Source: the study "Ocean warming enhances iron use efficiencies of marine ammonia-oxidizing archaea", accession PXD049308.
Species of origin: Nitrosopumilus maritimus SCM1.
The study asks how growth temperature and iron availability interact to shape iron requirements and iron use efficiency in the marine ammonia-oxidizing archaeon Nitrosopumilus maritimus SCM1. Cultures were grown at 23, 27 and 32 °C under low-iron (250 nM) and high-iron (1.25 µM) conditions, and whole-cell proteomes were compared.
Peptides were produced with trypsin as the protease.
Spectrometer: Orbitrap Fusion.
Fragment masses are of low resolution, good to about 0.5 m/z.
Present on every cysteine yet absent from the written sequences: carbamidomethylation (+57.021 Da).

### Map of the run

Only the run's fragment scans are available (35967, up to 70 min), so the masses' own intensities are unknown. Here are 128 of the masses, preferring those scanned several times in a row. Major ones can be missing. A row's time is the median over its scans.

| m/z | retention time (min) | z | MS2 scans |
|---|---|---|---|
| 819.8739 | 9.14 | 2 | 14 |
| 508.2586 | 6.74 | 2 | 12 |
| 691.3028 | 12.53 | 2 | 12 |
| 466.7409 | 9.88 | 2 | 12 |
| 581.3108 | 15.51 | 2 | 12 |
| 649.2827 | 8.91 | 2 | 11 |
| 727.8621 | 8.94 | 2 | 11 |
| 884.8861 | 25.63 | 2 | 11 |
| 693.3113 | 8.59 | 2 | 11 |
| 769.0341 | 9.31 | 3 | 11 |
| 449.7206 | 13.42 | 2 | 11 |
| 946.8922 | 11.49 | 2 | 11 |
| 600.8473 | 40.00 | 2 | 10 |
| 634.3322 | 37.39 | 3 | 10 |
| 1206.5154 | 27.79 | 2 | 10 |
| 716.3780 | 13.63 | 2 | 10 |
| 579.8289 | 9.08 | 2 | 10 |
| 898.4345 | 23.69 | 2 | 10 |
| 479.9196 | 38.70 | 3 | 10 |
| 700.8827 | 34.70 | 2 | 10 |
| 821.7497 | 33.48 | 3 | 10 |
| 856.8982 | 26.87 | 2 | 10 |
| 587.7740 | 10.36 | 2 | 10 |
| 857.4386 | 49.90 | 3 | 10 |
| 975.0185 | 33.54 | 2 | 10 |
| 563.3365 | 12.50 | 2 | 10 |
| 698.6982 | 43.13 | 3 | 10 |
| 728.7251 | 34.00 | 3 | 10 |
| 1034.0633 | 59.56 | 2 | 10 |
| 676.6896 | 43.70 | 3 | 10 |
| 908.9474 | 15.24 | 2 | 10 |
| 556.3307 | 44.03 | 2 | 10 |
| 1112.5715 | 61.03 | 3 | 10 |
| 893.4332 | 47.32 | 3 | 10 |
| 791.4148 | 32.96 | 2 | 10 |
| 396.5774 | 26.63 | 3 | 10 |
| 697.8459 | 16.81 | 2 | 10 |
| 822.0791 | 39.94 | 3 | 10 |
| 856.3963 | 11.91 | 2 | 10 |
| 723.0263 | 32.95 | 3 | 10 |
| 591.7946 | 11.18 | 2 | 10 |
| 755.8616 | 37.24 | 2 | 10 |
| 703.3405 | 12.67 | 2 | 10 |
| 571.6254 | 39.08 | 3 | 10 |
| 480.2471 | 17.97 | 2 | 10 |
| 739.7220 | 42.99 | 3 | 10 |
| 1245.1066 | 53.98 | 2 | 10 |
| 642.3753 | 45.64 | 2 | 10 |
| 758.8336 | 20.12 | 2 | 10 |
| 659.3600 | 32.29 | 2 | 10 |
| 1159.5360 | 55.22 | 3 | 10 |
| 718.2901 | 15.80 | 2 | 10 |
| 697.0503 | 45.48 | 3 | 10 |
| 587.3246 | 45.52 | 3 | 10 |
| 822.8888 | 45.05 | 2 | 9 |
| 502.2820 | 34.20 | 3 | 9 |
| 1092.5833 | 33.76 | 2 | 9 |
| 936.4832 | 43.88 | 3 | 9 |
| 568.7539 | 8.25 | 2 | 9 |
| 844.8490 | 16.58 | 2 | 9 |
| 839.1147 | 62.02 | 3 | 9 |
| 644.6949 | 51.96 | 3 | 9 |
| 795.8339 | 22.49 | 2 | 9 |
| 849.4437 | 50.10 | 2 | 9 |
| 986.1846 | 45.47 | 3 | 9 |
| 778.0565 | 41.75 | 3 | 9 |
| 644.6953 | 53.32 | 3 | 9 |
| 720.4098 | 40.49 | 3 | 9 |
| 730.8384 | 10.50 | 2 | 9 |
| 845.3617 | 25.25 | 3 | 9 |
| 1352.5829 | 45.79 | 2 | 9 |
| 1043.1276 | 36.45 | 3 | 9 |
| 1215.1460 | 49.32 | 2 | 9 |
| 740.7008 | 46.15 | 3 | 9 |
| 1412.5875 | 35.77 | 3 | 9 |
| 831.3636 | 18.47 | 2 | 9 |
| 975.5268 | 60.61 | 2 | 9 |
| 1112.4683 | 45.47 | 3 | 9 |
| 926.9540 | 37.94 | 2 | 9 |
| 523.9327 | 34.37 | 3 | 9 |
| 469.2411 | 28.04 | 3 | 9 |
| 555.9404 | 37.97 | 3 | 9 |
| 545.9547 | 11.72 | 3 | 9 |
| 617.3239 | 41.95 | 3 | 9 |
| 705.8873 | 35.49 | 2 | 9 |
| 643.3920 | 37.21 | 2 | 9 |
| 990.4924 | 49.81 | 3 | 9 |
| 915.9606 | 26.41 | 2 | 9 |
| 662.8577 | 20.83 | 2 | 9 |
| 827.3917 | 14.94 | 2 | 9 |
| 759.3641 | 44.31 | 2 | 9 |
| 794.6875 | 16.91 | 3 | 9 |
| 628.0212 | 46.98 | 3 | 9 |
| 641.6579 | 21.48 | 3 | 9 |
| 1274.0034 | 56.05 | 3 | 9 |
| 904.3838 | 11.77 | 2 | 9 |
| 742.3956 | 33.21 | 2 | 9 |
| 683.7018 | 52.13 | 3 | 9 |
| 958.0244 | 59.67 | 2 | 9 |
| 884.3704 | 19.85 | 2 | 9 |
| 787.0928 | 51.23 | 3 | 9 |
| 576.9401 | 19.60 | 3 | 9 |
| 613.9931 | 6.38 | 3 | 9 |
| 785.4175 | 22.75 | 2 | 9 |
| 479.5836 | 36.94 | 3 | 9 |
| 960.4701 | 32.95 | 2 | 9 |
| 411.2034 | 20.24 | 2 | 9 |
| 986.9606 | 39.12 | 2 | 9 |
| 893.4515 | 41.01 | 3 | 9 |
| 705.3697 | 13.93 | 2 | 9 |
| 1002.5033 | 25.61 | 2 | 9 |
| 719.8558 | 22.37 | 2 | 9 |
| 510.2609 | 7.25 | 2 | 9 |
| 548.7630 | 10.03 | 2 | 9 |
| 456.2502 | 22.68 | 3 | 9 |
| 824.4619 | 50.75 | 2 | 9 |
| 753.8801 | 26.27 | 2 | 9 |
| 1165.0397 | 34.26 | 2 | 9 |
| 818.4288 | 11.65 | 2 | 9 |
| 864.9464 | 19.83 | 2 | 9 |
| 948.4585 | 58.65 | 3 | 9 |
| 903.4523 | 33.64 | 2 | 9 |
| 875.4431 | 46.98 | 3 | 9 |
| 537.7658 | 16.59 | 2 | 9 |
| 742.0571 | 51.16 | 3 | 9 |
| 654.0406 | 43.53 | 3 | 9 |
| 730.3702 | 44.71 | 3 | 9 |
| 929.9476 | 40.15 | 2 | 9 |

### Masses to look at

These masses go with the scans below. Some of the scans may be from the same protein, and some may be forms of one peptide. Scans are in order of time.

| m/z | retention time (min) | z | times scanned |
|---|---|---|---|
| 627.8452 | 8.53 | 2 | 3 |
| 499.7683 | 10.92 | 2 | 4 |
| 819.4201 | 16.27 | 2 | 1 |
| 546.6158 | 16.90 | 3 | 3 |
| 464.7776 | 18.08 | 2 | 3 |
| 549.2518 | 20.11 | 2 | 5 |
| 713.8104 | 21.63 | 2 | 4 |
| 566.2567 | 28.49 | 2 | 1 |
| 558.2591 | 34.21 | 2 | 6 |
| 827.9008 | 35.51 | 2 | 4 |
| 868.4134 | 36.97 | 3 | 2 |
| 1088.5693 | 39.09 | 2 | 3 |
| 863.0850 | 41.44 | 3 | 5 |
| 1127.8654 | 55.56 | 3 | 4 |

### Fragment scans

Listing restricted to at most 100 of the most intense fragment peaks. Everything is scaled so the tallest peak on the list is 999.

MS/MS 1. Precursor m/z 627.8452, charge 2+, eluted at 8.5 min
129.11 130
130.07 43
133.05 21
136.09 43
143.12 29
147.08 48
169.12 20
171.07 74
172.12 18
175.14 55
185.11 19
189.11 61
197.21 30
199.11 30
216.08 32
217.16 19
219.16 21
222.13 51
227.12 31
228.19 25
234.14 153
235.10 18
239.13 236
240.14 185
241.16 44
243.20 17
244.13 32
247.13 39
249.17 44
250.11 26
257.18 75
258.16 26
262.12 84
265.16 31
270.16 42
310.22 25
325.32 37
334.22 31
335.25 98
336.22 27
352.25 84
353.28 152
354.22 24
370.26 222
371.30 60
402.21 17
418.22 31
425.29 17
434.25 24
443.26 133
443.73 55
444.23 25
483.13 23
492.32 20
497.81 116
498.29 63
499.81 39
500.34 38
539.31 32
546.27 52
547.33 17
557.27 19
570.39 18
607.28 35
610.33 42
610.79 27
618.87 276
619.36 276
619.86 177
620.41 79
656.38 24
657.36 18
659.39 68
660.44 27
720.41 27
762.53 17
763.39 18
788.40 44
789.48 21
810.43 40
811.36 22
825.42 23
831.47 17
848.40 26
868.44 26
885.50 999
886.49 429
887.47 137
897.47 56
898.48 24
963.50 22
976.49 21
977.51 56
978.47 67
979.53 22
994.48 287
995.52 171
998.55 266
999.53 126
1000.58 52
Proposed peptide: QKLPEIQNER
Chance of being right: 0.99
Other candidates: none close
Protein: Geranylgeranyl reductase (Nmar_1514, A9A4V6)
Fragment annotation:
175.14,y1
239.13,b2-H2O
257.18,b2
352.25,b3-H2O
353.28,b3-NH3
354.22,b3-NH3 isotope
370.26,b3
371.30,b3 isotope
418.22,y3
443.26,y7++
546.27,y4
547.33,y4 isotope
618.87,precursor-H2O++
659.39,y5
660.44,y5 isotope
788.40,y6
789.48,y6 isotope
868.44,y7-NH3
885.50,y7
886.49,y7 isotope
998.55,y8
999.53,y8 isotope

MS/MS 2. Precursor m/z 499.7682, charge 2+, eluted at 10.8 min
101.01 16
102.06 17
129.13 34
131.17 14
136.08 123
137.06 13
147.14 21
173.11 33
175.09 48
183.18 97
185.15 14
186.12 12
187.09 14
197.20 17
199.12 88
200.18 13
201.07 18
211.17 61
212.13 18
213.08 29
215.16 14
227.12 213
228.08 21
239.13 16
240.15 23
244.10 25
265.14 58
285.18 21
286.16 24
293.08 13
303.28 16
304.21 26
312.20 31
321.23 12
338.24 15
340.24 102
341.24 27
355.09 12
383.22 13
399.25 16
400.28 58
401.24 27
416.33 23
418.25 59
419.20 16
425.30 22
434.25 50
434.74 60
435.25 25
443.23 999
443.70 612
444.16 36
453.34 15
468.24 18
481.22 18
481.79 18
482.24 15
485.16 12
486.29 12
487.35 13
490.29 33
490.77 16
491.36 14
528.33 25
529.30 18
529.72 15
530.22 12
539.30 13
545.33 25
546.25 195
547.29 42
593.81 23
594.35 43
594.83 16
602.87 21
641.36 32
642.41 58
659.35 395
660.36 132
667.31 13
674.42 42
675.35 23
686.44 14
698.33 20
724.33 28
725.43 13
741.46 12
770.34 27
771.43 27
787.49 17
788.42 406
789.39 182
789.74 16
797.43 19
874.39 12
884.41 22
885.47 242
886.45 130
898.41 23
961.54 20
Compared with scan 1, the neutral mass is about 256.15 Da lighter. Recurring here: that scan's y1, y3, y4, y5, y6, y7 and y7++.
Proposed peptide: LPEIQNER
Chance of being right: 0.99
Other candidates: none close
Protein: Geranylgeranyl reductase (Nmar_1514, A9A4V6)
Fragment annotation:
175.09,y1
183.18,a2
211.17,b2
286.16,y2-H2O
304.21,y2
312.20,a3
340.24,b3
400.28,y3-H2O
418.25,y3
419.20,y3 isotope
425.30,a4
443.23,y7++
528.33,y4-H2O
546.25,y4
547.29,y4 isotope
641.36,y5-H2O
642.41,y5-NH3
659.35,y5
660.36,y5 isotope
770.34,y6-H2O
771.43,y6-NH3
788.42,y6
789.39,y6 isotope
885.47,y7
886.45,y7 isotope

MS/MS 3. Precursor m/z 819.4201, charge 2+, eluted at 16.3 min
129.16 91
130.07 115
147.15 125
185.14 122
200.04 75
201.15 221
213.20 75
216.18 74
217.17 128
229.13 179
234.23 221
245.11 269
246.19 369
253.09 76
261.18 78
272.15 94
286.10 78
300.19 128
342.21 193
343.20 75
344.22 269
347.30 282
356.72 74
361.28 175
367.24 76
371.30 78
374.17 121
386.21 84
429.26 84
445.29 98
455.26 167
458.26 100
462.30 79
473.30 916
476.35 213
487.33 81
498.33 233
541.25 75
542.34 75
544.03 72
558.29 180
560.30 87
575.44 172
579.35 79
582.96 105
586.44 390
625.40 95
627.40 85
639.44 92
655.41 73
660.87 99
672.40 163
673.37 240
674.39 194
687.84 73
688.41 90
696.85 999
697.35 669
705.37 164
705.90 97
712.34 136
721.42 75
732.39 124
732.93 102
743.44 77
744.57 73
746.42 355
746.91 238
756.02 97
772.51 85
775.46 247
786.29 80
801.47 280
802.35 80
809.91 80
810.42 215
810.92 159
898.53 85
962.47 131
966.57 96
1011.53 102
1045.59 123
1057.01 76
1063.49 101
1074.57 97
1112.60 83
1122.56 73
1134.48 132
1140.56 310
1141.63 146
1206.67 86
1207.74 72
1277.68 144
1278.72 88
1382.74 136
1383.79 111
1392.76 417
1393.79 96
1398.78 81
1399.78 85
Proposed peptide: VEWTRPEIEHDVK
Chance of being right: 0.99
Other candidates: none close
Protein: Geranylgeranyl reductase (Nmar_1514, A9A4V6)
Fragment annotation:
129.16,y1-H2O
130.07,y1-NH3
147.15,y1
201.15,a2
229.13,b2
246.19,y2
344.22,y3-NH3
361.28,y3
498.33,y4
627.40,y5
655.41,b5-NH3
672.40,b5
696.85,b11++
705.37,y11++
746.42,b12++
810.42,precursor-H2O++
898.53,b7
966.57,y8
1011.53,b8
1112.60,a9
1140.56,b9
1141.63,b9 isotope
1206.67,y10-NH3
1207.74,y10-NH3 isotope
1277.68,b10
1278.72,b10 isotope
1392.76,b11
1393.79,b11 isotope

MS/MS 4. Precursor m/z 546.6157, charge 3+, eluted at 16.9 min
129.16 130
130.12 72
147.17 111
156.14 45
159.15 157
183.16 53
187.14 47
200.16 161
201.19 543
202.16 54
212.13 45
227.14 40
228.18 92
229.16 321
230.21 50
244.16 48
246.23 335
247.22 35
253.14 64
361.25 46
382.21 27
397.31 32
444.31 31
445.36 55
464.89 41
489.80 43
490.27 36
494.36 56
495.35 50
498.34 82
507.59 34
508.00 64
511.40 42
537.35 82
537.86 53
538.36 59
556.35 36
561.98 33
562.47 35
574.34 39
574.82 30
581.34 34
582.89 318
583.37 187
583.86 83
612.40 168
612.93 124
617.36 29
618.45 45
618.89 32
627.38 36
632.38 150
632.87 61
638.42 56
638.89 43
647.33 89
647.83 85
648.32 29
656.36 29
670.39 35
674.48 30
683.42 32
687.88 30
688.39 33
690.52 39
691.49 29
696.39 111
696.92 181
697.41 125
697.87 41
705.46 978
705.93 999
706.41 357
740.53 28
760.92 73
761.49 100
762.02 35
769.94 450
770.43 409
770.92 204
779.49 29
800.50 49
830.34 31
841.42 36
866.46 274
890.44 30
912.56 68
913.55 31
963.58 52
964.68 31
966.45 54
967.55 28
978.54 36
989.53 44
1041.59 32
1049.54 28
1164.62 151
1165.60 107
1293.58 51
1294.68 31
Same neutral mass as scan 3, at another charge. The peaks in common include scan 3's b2, y1, y2, y3, y4, y5, y8 and y11++.
Proposed peptide: VEWTRPEIEHDVK
Chance of being right: 0.99
Other candidates: none close
Protein: Geranylgeranyl reductase (Nmar_1514, A9A4V6)
Fragment annotation:
129.16,y1-H2O
147.17,y1
159.15,immonium W
201.19,a2
228.18,y2-H2O
229.16,b2
246.23,y2
361.25,y3
498.34,y4
612.40,y10++
627.38,y5
705.46,y11++
740.53,y6
769.94,y12++
966.45,y8
967.55,y8 isotope

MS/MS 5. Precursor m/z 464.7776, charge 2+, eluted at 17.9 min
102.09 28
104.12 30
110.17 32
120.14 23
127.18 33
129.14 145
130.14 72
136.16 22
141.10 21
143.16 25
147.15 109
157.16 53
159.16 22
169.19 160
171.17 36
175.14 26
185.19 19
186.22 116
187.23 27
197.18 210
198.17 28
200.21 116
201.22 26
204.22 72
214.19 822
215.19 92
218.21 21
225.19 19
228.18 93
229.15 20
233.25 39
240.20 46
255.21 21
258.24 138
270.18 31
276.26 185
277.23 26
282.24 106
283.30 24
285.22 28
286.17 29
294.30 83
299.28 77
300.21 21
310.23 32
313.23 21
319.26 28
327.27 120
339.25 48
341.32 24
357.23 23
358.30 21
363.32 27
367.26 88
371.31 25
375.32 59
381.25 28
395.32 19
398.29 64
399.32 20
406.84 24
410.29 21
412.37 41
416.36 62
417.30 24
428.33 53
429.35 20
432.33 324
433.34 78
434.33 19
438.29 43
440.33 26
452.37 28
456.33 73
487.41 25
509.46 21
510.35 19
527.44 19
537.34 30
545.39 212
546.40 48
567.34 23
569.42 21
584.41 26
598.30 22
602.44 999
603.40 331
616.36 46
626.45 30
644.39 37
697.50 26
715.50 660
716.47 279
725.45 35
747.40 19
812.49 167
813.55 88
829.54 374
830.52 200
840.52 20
Proposed peptide: VNIGLGVEK
Chance of being right: 0.99
Other candidates: none close
Protein: Geranylgeranyl reductase (Nmar_1514, A9A4V6)
Fragment annotation:
129.14,y1-H2O
147.15,y1
186.22,a2
197.18,b2-NH3
214.19,b2
258.24,y2-H2O
276.26,y2
299.28,a3
310.23,b3-NH3
327.27,b3
357.23,y3-H2O
367.26,b4-NH3
375.32,y3
432.33,y4
433.34,y4 isotope
537.34,b6-NH3
545.39,y5
546.40,y5 isotope
584.41,y6-H2O
602.44,y6
603.40,y6 isotope
697.50,y7-H2O
715.50,y7
716.47,y7 isotope
812.49,y8-NH3
813.55,y8-NH3 isotope
829.54,y8
830.52,y8 isotope

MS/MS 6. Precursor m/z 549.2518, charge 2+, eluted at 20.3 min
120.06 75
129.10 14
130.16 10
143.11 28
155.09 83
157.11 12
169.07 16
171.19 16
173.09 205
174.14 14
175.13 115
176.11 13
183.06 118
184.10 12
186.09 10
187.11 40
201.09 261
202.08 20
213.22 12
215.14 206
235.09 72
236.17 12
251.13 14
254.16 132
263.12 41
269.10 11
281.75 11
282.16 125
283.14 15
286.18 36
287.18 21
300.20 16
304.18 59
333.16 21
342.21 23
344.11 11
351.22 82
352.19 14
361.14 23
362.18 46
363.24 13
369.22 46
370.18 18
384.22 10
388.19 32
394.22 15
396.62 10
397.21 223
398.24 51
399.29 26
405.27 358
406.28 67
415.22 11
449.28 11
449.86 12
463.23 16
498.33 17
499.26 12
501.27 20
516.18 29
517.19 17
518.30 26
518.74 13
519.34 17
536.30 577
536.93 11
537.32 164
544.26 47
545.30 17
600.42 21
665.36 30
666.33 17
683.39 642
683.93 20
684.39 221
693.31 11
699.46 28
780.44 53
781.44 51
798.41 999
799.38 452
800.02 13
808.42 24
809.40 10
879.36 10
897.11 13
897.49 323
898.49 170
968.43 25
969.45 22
Proposed peptide: EAVDFMTER
Chance of being right: 0.99
Other candidates: none close
Protein: Geranylgeranyl reductase (Nmar_1514, A9A4V6)
Fragment annotation:
120.06,immonium F
173.09,a2
175.13,y1
183.06,b2-H2O
201.09,b2
282.16,b3-H2O
286.18,y2-H2O
304.18,y2
342.21,y5++
388.19,y3-NH3
397.21,b4-H2O
398.24,b4-H2O isotope
405.27,y3
406.28,y3 isotope
518.30,y4-H2O
536.30,y4
544.26,b5-H2O
545.30,b5-H2O isotope
683.39,y5
780.44,y6-H2O
798.41,y6
799.38,y6 isotope
897.49,y7
898.49,y7 isotope
968.43,y8

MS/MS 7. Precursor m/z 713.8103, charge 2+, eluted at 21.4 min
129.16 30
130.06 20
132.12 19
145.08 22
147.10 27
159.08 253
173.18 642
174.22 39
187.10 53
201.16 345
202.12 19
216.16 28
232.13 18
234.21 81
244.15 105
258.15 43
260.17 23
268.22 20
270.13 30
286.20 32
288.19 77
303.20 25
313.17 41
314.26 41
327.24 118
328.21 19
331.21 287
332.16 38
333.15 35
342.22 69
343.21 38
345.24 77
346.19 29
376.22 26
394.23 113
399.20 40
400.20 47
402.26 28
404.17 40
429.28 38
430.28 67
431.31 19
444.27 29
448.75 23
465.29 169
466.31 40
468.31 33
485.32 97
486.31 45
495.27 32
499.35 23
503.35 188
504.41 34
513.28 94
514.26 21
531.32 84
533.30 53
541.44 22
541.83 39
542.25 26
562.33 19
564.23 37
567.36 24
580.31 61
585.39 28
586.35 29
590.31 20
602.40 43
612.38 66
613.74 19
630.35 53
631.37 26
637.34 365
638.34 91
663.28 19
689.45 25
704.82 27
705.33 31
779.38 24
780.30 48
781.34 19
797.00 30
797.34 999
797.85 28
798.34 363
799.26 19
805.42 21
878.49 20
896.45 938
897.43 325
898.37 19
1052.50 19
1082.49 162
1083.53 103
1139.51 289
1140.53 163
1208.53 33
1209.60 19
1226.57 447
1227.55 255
Proposed peptide: SLSGWVCGDACSK
Chance of being right: 0.99
Other candidates: none close
Protein: Geranylgeranyl reductase (Nmar_1514, A9A4V6)
Fragment annotation:
129.16,y1-H2O
147.10,y1
159.08,immonium W
173.18,a2
201.16,b2
216.16,y2-H2O
234.21,y2
260.17,a3
270.13,b3-H2O
288.19,b3
327.24,b4-H2O
345.24,b4
376.22,y3-H2O
394.23,y3
399.20,y7++
448.75,y8++
465.29,y4
466.31,y4 isotope
503.35,a5
513.28,b5-H2O
514.26,b5-H2O isotope
531.32,b5
541.83,y9++
580.31,y5
602.40,a6
612.38,b6-H2O
630.35,b6
631.37,b6 isotope
637.34,y6
638.34,y6 isotope
704.82,precursor-H2O++
779.38,y7-H2O
780.30,y7-NH3
781.34,y7-NH3 isotope
797.34,y7
896.45,y8
897.43,y8 isotope
1082.49,y9
1083.53,y9 isotope
1139.51,y10
1140.53,y10 isotope
1208.53,y11-H2O
1226.57,y11
1227.55,y11 isotope

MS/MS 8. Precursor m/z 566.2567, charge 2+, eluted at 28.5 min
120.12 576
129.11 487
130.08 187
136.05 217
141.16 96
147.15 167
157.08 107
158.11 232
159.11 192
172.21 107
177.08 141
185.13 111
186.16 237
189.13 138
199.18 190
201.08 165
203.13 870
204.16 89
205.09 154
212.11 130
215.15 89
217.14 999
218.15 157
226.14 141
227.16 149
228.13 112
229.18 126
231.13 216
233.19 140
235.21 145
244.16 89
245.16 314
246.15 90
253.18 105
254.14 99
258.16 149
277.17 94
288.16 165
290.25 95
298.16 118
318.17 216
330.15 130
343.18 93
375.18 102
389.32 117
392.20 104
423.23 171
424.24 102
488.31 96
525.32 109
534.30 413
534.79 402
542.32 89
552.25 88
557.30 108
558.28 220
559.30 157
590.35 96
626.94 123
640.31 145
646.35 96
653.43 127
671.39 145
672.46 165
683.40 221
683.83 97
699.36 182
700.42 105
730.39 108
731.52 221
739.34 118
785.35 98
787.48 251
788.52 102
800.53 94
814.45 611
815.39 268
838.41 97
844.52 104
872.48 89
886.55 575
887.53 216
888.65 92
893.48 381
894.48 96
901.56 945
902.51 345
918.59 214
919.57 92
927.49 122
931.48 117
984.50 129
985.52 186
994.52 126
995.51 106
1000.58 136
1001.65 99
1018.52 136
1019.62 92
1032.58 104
Proposed peptide: M[Oxidation]GIDFEFEK
Chance of being right: 0.99
Other candidates: none close
Protein: Geranylgeranyl reductase (Nmar_1514, A9A4V6)
Fragment annotation:
120.12,immonium F
129.11,y1-H2O
147.15,y1
177.08,a2
205.09,b2
290.25,a3
318.17,b3
423.23,y3
552.25,y4
557.30,precursor-H2O++
699.36,y5
700.42,y5 isotope
814.45,y6
815.39,y6 isotope
838.41,b7-H2O
927.49,y7
984.50,y8
985.52,b8

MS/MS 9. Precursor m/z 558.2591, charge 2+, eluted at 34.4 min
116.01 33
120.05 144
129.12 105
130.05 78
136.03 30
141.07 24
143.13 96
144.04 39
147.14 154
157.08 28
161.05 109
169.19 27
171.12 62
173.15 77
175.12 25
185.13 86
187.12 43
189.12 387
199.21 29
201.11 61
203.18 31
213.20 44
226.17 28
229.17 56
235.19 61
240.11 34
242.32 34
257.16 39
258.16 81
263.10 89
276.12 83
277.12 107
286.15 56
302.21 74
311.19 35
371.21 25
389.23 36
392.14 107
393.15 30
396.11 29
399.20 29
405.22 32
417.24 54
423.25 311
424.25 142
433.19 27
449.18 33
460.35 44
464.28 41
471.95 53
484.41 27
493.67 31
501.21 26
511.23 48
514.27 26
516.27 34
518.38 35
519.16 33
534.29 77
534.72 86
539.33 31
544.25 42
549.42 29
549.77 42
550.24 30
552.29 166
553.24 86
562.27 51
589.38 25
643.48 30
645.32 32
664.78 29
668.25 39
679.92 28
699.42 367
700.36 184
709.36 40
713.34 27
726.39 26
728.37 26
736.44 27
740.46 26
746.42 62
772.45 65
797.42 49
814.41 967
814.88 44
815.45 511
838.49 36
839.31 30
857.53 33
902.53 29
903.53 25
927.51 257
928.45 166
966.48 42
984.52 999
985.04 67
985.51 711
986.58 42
Against scan 8, the neutral mass is about 16.00 Da lighter. The peaks in common include scan 8's y1, y3, y4, y5, y6, y7 and y8. Moved by the same mass: that scan's b2 to 189.12, b3 to 302.21.
Proposed peptide: MGIDFEFEK
Chance of being right: 0.99
Other candidates: none close
Protein: Geranylgeranyl reductase (Nmar_1514, A9A4V6)
Fragment annotation:
120.05,immonium F
129.12,y1-H2O
147.14,y1
161.05,a2
171.12,b2-H2O
189.12,b2
258.16,y2-H2O
276.12,y2
302.21,b3
399.20,b4-H2O
405.22,y3-H2O
417.24,b4
423.25,y3
534.29,y4-H2O
552.29,y4
699.42,y5
700.36,y5 isotope
797.42,y6-NH3
814.41,y6
927.51,y7
928.45,y7 isotope
966.48,y8-H2O
984.52,y8

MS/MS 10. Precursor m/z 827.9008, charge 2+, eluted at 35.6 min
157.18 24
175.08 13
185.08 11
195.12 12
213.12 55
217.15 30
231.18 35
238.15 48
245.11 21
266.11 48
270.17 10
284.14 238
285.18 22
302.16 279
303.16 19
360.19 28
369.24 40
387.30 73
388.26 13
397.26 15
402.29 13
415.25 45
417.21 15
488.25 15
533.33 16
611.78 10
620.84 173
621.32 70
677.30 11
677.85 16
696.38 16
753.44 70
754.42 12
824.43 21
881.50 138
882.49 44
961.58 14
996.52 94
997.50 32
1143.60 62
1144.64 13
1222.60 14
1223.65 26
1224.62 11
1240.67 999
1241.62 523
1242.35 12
Proposed peptide: ETAIPFDGAGYMLNR
Chance of being right: 0.99
Other candidates: none close
Protein: Geranylgeranyl reductase (Nmar_1514, A9A4V6)
Fragment annotation:
157.18,y1-H2O
213.12,b2-H2O
231.18,b2
284.14,b3-H2O
302.16,b3
387.30,a4
397.26,b4-H2O
402.29,y3
415.25,b4
533.33,y4
620.84,y11++
696.38,y5
753.44,y6
754.42,y6 isotope
824.43,y7
881.50,y8
882.49,y8 isotope
996.52,y9
997.50,y9 isotope
1143.60,y10
1144.64,y10 isotope
1223.65,y11-NH3
1224.62,y11-NH3 isotope
1240.67,y11
1241.62,y11 isotope

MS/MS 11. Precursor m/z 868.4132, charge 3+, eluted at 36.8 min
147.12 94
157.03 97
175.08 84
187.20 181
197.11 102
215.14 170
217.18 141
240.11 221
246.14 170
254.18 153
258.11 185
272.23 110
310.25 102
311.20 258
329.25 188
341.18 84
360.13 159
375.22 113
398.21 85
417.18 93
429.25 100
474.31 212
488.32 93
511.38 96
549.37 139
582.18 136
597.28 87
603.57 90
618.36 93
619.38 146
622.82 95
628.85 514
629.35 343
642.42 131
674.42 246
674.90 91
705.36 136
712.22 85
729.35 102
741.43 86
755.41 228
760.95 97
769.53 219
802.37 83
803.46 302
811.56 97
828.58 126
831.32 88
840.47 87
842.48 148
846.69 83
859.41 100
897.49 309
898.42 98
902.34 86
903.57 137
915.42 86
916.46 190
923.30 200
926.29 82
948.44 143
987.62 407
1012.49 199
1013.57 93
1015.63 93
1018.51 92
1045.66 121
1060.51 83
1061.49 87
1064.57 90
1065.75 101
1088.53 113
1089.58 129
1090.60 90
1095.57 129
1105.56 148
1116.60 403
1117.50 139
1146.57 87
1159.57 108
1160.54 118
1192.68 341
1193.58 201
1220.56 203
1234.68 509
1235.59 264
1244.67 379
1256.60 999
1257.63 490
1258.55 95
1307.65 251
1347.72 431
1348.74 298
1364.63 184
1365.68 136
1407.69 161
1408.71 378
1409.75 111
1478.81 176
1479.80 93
Proposed peptide: GVMAFSPDKETAIPFDGAGYM[Oxidation]LNR
Chance of being right: 0.99
Other candidates: none close
Protein: Geranylgeranyl reductase (Nmar_1514, A9A4V6)
Fragment annotation:
175.08,y1
272.23,y2-NH3
341.18,b4-H2O
488.32,b5-H2O
549.37,y4
628.85,y11++
674.42,b13++
769.53,y6
840.47,y7
897.49,y8
898.42,y8 isotope
916.46,b9-NH3
1012.49,y9
1013.57,y9 isotope
1146.57,b11-NH3
1159.57,y10
1234.68,b12
1235.59,b12 isotope
1256.60,y11
1257.63,y11 isotope
1347.72,b13
1348.74,b13 isotope

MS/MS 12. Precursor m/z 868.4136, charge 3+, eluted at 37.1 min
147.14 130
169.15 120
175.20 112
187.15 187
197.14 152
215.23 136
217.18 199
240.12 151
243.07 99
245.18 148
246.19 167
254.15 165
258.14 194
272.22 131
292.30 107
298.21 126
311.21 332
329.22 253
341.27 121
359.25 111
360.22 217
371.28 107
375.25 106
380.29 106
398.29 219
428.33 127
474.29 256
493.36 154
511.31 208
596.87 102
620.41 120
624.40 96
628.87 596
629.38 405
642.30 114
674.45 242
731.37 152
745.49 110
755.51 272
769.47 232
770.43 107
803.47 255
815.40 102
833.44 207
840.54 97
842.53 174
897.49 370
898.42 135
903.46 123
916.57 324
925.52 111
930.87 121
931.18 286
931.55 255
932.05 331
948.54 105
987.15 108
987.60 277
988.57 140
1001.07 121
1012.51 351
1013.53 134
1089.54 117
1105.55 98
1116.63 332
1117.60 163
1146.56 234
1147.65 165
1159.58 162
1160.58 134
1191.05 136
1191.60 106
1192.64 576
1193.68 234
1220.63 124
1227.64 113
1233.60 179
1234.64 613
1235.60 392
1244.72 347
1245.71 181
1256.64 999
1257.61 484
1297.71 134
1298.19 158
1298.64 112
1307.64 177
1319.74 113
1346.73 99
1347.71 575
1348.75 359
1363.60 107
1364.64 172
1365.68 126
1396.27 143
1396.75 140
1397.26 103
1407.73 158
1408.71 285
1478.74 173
Same precursor as scan 11 and at about the same time. Shared peaks include that scan's y1, y6, y7, y8, y9, y10, y11 and y11++.
Proposed peptide: GVMAFSPDKETAIPFDGAGYM[Oxidation]LNR
Chance of being right: 0.90
Other candidates: none close
Protein: Geranylgeranyl reductase (Nmar_1514, A9A4V6)
Fragment annotation:
175.20,y1
272.22,y2-NH3
359.25,b4
628.87,y11++
674.45,b13++
769.47,y6
770.43,y6 isotope
840.54,y7
897.49,y8
898.42,y8 isotope
1012.51,y9
1013.53,y9 isotope
1146.56,b11-NH3
1147.65,b11-NH3 isotope
1159.58,y10
1160.58,y10 isotope
1234.64,b12
1235.60,b12 isotope
1256.64,y11
1257.61,y11 isotope
1347.71,b13
1348.75,b13 isotope

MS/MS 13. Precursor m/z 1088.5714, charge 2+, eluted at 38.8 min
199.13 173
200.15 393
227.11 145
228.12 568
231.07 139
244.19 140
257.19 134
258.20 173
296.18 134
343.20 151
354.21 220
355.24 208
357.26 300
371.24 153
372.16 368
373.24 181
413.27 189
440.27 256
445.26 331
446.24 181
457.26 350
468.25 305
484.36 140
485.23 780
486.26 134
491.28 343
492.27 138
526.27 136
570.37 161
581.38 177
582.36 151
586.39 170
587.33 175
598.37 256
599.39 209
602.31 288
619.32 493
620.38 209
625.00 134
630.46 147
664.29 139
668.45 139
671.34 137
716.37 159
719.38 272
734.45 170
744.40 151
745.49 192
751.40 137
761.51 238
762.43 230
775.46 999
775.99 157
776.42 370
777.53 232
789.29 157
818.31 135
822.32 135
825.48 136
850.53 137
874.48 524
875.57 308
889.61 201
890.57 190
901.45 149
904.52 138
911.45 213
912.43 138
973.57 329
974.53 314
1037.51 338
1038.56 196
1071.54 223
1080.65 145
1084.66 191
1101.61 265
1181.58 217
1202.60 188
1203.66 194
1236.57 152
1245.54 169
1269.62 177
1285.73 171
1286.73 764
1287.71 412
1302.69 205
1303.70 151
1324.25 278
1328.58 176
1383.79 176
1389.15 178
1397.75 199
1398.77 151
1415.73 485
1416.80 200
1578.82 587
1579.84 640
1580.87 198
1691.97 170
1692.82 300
Proposed peptide: NLSGLIYEGQQVVGVQGTDAK
Chance of being right: 0.99
Other candidates: none close
Protein: Geranylgeranyl reductase (Nmar_1514, A9A4V6)
Fragment annotation:
200.15,a2
228.12,b2
354.21,b4-H2O
372.16,b4
457.26,a5
468.25,b5-NH3
485.23,b5
486.26,b5 isotope
491.28,y5
492.27,y5 isotope
570.37,a6
581.38,b6-NH3
598.37,b6
602.31,y6-NH3
619.32,y6
620.38,y6 isotope
744.40,b7-NH3
761.51,b7
775.46,y8
874.48,y9
875.57,y9 isotope
973.57,y10
1101.61,y11
1203.66,b11
1269.62,y13-NH3
1285.73,b12-NH3
1286.73,y13
1287.71,y13 isotope
1302.69,b12
1303.70,b12 isotope
1383.79,b13-H2O
1397.75,y14-H2O
1398.77,y14-H2O isotope
1415.73,y14
1416.80,y14 isotope
1578.82,y15
1579.84,y15 isotope
1691.97,y16

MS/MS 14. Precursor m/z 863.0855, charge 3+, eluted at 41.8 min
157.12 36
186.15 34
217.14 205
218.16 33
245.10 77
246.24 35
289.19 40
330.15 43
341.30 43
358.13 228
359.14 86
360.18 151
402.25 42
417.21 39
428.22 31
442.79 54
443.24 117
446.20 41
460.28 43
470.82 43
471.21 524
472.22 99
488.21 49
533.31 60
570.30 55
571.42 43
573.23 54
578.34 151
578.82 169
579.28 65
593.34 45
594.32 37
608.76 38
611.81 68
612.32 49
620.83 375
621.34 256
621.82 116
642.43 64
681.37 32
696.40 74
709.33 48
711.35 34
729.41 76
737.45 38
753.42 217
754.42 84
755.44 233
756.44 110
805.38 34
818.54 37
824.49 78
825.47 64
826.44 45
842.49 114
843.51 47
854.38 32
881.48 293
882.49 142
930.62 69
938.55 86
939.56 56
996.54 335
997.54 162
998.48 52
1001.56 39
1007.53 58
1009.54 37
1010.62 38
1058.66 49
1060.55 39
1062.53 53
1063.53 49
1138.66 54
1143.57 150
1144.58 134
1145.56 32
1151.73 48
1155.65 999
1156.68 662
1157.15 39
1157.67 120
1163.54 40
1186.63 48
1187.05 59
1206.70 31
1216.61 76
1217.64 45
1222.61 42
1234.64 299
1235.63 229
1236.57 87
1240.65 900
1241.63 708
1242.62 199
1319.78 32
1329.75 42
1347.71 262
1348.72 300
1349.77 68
Against scan 11, this peptide measures about 15.98 Da lighter. Shared peaks include scan 11's b12 and b13. Shifted by that mass: that scan's y4 to 533.31, y6 to 753.42, y7 to 824.49, y8 to 881.48, y9 to 996.54.
Proposed peptide: GVMAFSPDKETAIPFDGAGYMLNR
Chance of being right: 0.99
Other candidates: none close
Protein: Geranylgeranyl reductase (Nmar_1514, A9A4V6)
Fragment annotation:
289.19,y2
341.30,b4-H2O
402.25,y3
533.31,y4
593.34,b6
620.83,y11++
696.40,y5
753.42,y6
754.42,y6 isotope
805.38,b8
824.49,y7
881.48,y8
996.54,y9
997.54,y9 isotope
1062.53,b10
1143.57,y10
1144.58,y10 isotope
1163.54,b11
1222.61,y11-H2O
1234.64,b12
1235.63,b12 isotope
1240.65,y11
1241.63,y11 isotope
1347.71,b13

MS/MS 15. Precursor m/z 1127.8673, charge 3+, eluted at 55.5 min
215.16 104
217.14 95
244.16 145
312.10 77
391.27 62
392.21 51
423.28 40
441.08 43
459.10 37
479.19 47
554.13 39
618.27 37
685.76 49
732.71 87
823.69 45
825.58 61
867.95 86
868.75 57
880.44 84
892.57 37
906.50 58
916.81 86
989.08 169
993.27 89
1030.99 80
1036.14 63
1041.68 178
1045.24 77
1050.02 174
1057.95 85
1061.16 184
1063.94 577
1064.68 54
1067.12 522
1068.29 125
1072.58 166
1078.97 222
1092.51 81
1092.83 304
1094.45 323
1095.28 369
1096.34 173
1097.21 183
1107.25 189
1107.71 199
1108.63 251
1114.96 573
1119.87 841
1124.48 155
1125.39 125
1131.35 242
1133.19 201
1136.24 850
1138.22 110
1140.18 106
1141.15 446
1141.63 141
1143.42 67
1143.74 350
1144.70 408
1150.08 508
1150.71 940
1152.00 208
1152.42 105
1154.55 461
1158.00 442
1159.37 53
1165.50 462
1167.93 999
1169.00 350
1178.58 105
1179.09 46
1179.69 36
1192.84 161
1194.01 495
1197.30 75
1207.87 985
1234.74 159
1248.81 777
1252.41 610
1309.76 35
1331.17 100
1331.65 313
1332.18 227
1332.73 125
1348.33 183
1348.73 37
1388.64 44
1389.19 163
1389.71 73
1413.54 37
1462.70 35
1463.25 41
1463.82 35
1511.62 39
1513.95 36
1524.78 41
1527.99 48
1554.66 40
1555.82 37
Proposed peptide: ELSEFDPDYCIIHLDQDIAPGGYGWVFPK
Chance of being right: 0.90
Other candidates: none close
Protein: Geranylgeranyl reductase (Nmar_1514, A9A4V6)
Fragment annotation:
215.16,a2
244.16,y2
312.10,b3-H2O
391.27,y3
459.10,b4
825.58,y15++
1063.94,y19++
1107.71,y10
1138.22,b19++
1143.74,y20++
1178.58,y11
1234.74,b22-H2O++
1331.17,y23++
1389.71,y13-NH3

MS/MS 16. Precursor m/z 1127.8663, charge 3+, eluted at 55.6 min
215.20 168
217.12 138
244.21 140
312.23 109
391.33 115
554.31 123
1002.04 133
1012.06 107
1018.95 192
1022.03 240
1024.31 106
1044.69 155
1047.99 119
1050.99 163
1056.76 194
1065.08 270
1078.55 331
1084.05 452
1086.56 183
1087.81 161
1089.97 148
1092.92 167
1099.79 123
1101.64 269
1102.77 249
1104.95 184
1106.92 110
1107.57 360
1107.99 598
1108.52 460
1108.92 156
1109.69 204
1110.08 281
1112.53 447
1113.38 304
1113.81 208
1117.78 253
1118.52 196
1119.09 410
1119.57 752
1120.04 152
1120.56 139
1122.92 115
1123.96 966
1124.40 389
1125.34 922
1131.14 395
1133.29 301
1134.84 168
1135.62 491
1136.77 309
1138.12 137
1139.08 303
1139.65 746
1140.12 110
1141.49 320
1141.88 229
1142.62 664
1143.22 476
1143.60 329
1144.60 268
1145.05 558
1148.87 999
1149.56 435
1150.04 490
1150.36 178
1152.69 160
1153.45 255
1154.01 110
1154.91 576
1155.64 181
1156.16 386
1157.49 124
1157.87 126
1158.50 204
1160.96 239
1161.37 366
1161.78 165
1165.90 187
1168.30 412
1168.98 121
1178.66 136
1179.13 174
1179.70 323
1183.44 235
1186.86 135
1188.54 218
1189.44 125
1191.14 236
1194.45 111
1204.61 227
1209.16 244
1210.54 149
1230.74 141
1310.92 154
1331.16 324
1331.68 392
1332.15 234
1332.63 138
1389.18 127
Same precursor as scan 15 and at about the same time. Recurring here: that scan's b19++, y2, y3, y10, y11 and y23++.
Proposed peptide: ELSEFDPDYCIIHLDQDIAPGGYGWVFPK
Chance of being right: 0.90
Other candidates: none close
Protein: Geranylgeranyl reductase (Nmar_1514, A9A4V6)
Fragment annotation:
215.20,a2
244.21,y2
312.23,b3-H2O
391.33,y3
554.31,y10++
1107.57,y10
1138.12,b19++
1178.66,y11
1186.86,b20++
1331.16,y23++

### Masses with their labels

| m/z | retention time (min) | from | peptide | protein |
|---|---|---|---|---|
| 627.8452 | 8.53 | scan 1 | QKLPEIQNER | Geranylgeranyl reductase (A9A4V6) |
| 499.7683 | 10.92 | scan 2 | LPEIQNER | Geranylgeranyl reductase (A9A4V6) |
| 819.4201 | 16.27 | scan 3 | VEWTRPEIEHDVK | Geranylgeranyl reductase (A9A4V6) |
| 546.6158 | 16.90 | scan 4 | VEWTRPEIEHDVK | Geranylgeranyl reductase (A9A4V6) |
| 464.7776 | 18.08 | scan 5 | VNIGLGVEK | Geranylgeranyl reductase (A9A4V6) |
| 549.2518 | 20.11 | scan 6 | EAVDFMTER | Geranylgeranyl reductase (A9A4V6) |
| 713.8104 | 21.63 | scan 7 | SLSGWVCGDACSK | Geranylgeranyl reductase (A9A4V6) |
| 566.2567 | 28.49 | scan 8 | M[Oxidation]GIDFEFEK | Geranylgeranyl reductase (A9A4V6) |
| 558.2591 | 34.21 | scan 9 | MGIDFEFEK | Geranylgeranyl reductase (A9A4V6) |
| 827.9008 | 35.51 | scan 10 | ETAIPFDGAGYMLNR | Geranylgeranyl reductase (A9A4V6) |
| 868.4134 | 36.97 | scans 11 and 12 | GVMAFSPDKETAIPFDGAGYM[Oxidation]LNR | Geranylgeranyl reductase (A9A4V6) |
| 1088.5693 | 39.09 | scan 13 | NLSGLIYEGQQVVGVQGTDAK | Geranylgeranyl reductase (A9A4V6) |
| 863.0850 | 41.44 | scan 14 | GVMAFSPDKETAIPFDGAGYMLNR | Geranylgeranyl reductase (A9A4V6) |
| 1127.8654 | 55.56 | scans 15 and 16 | ELSEFDPDYCIIHLDQDIAPGGYGWVFPK | Geranylgeranyl reductase (A9A4V6) |

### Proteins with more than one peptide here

- Scans 1, 2, 3, 4, 5, 6, 7, 8, 9, 10, 11, 12, 13, 14, 15 and 16: 11 peptides of Geranylgeranyl reductase (Nmar_1514, A9A4V6). These scans cover residues 47-68, 71-117, 121-150, 207-235 and 240-248 of its 485 residues.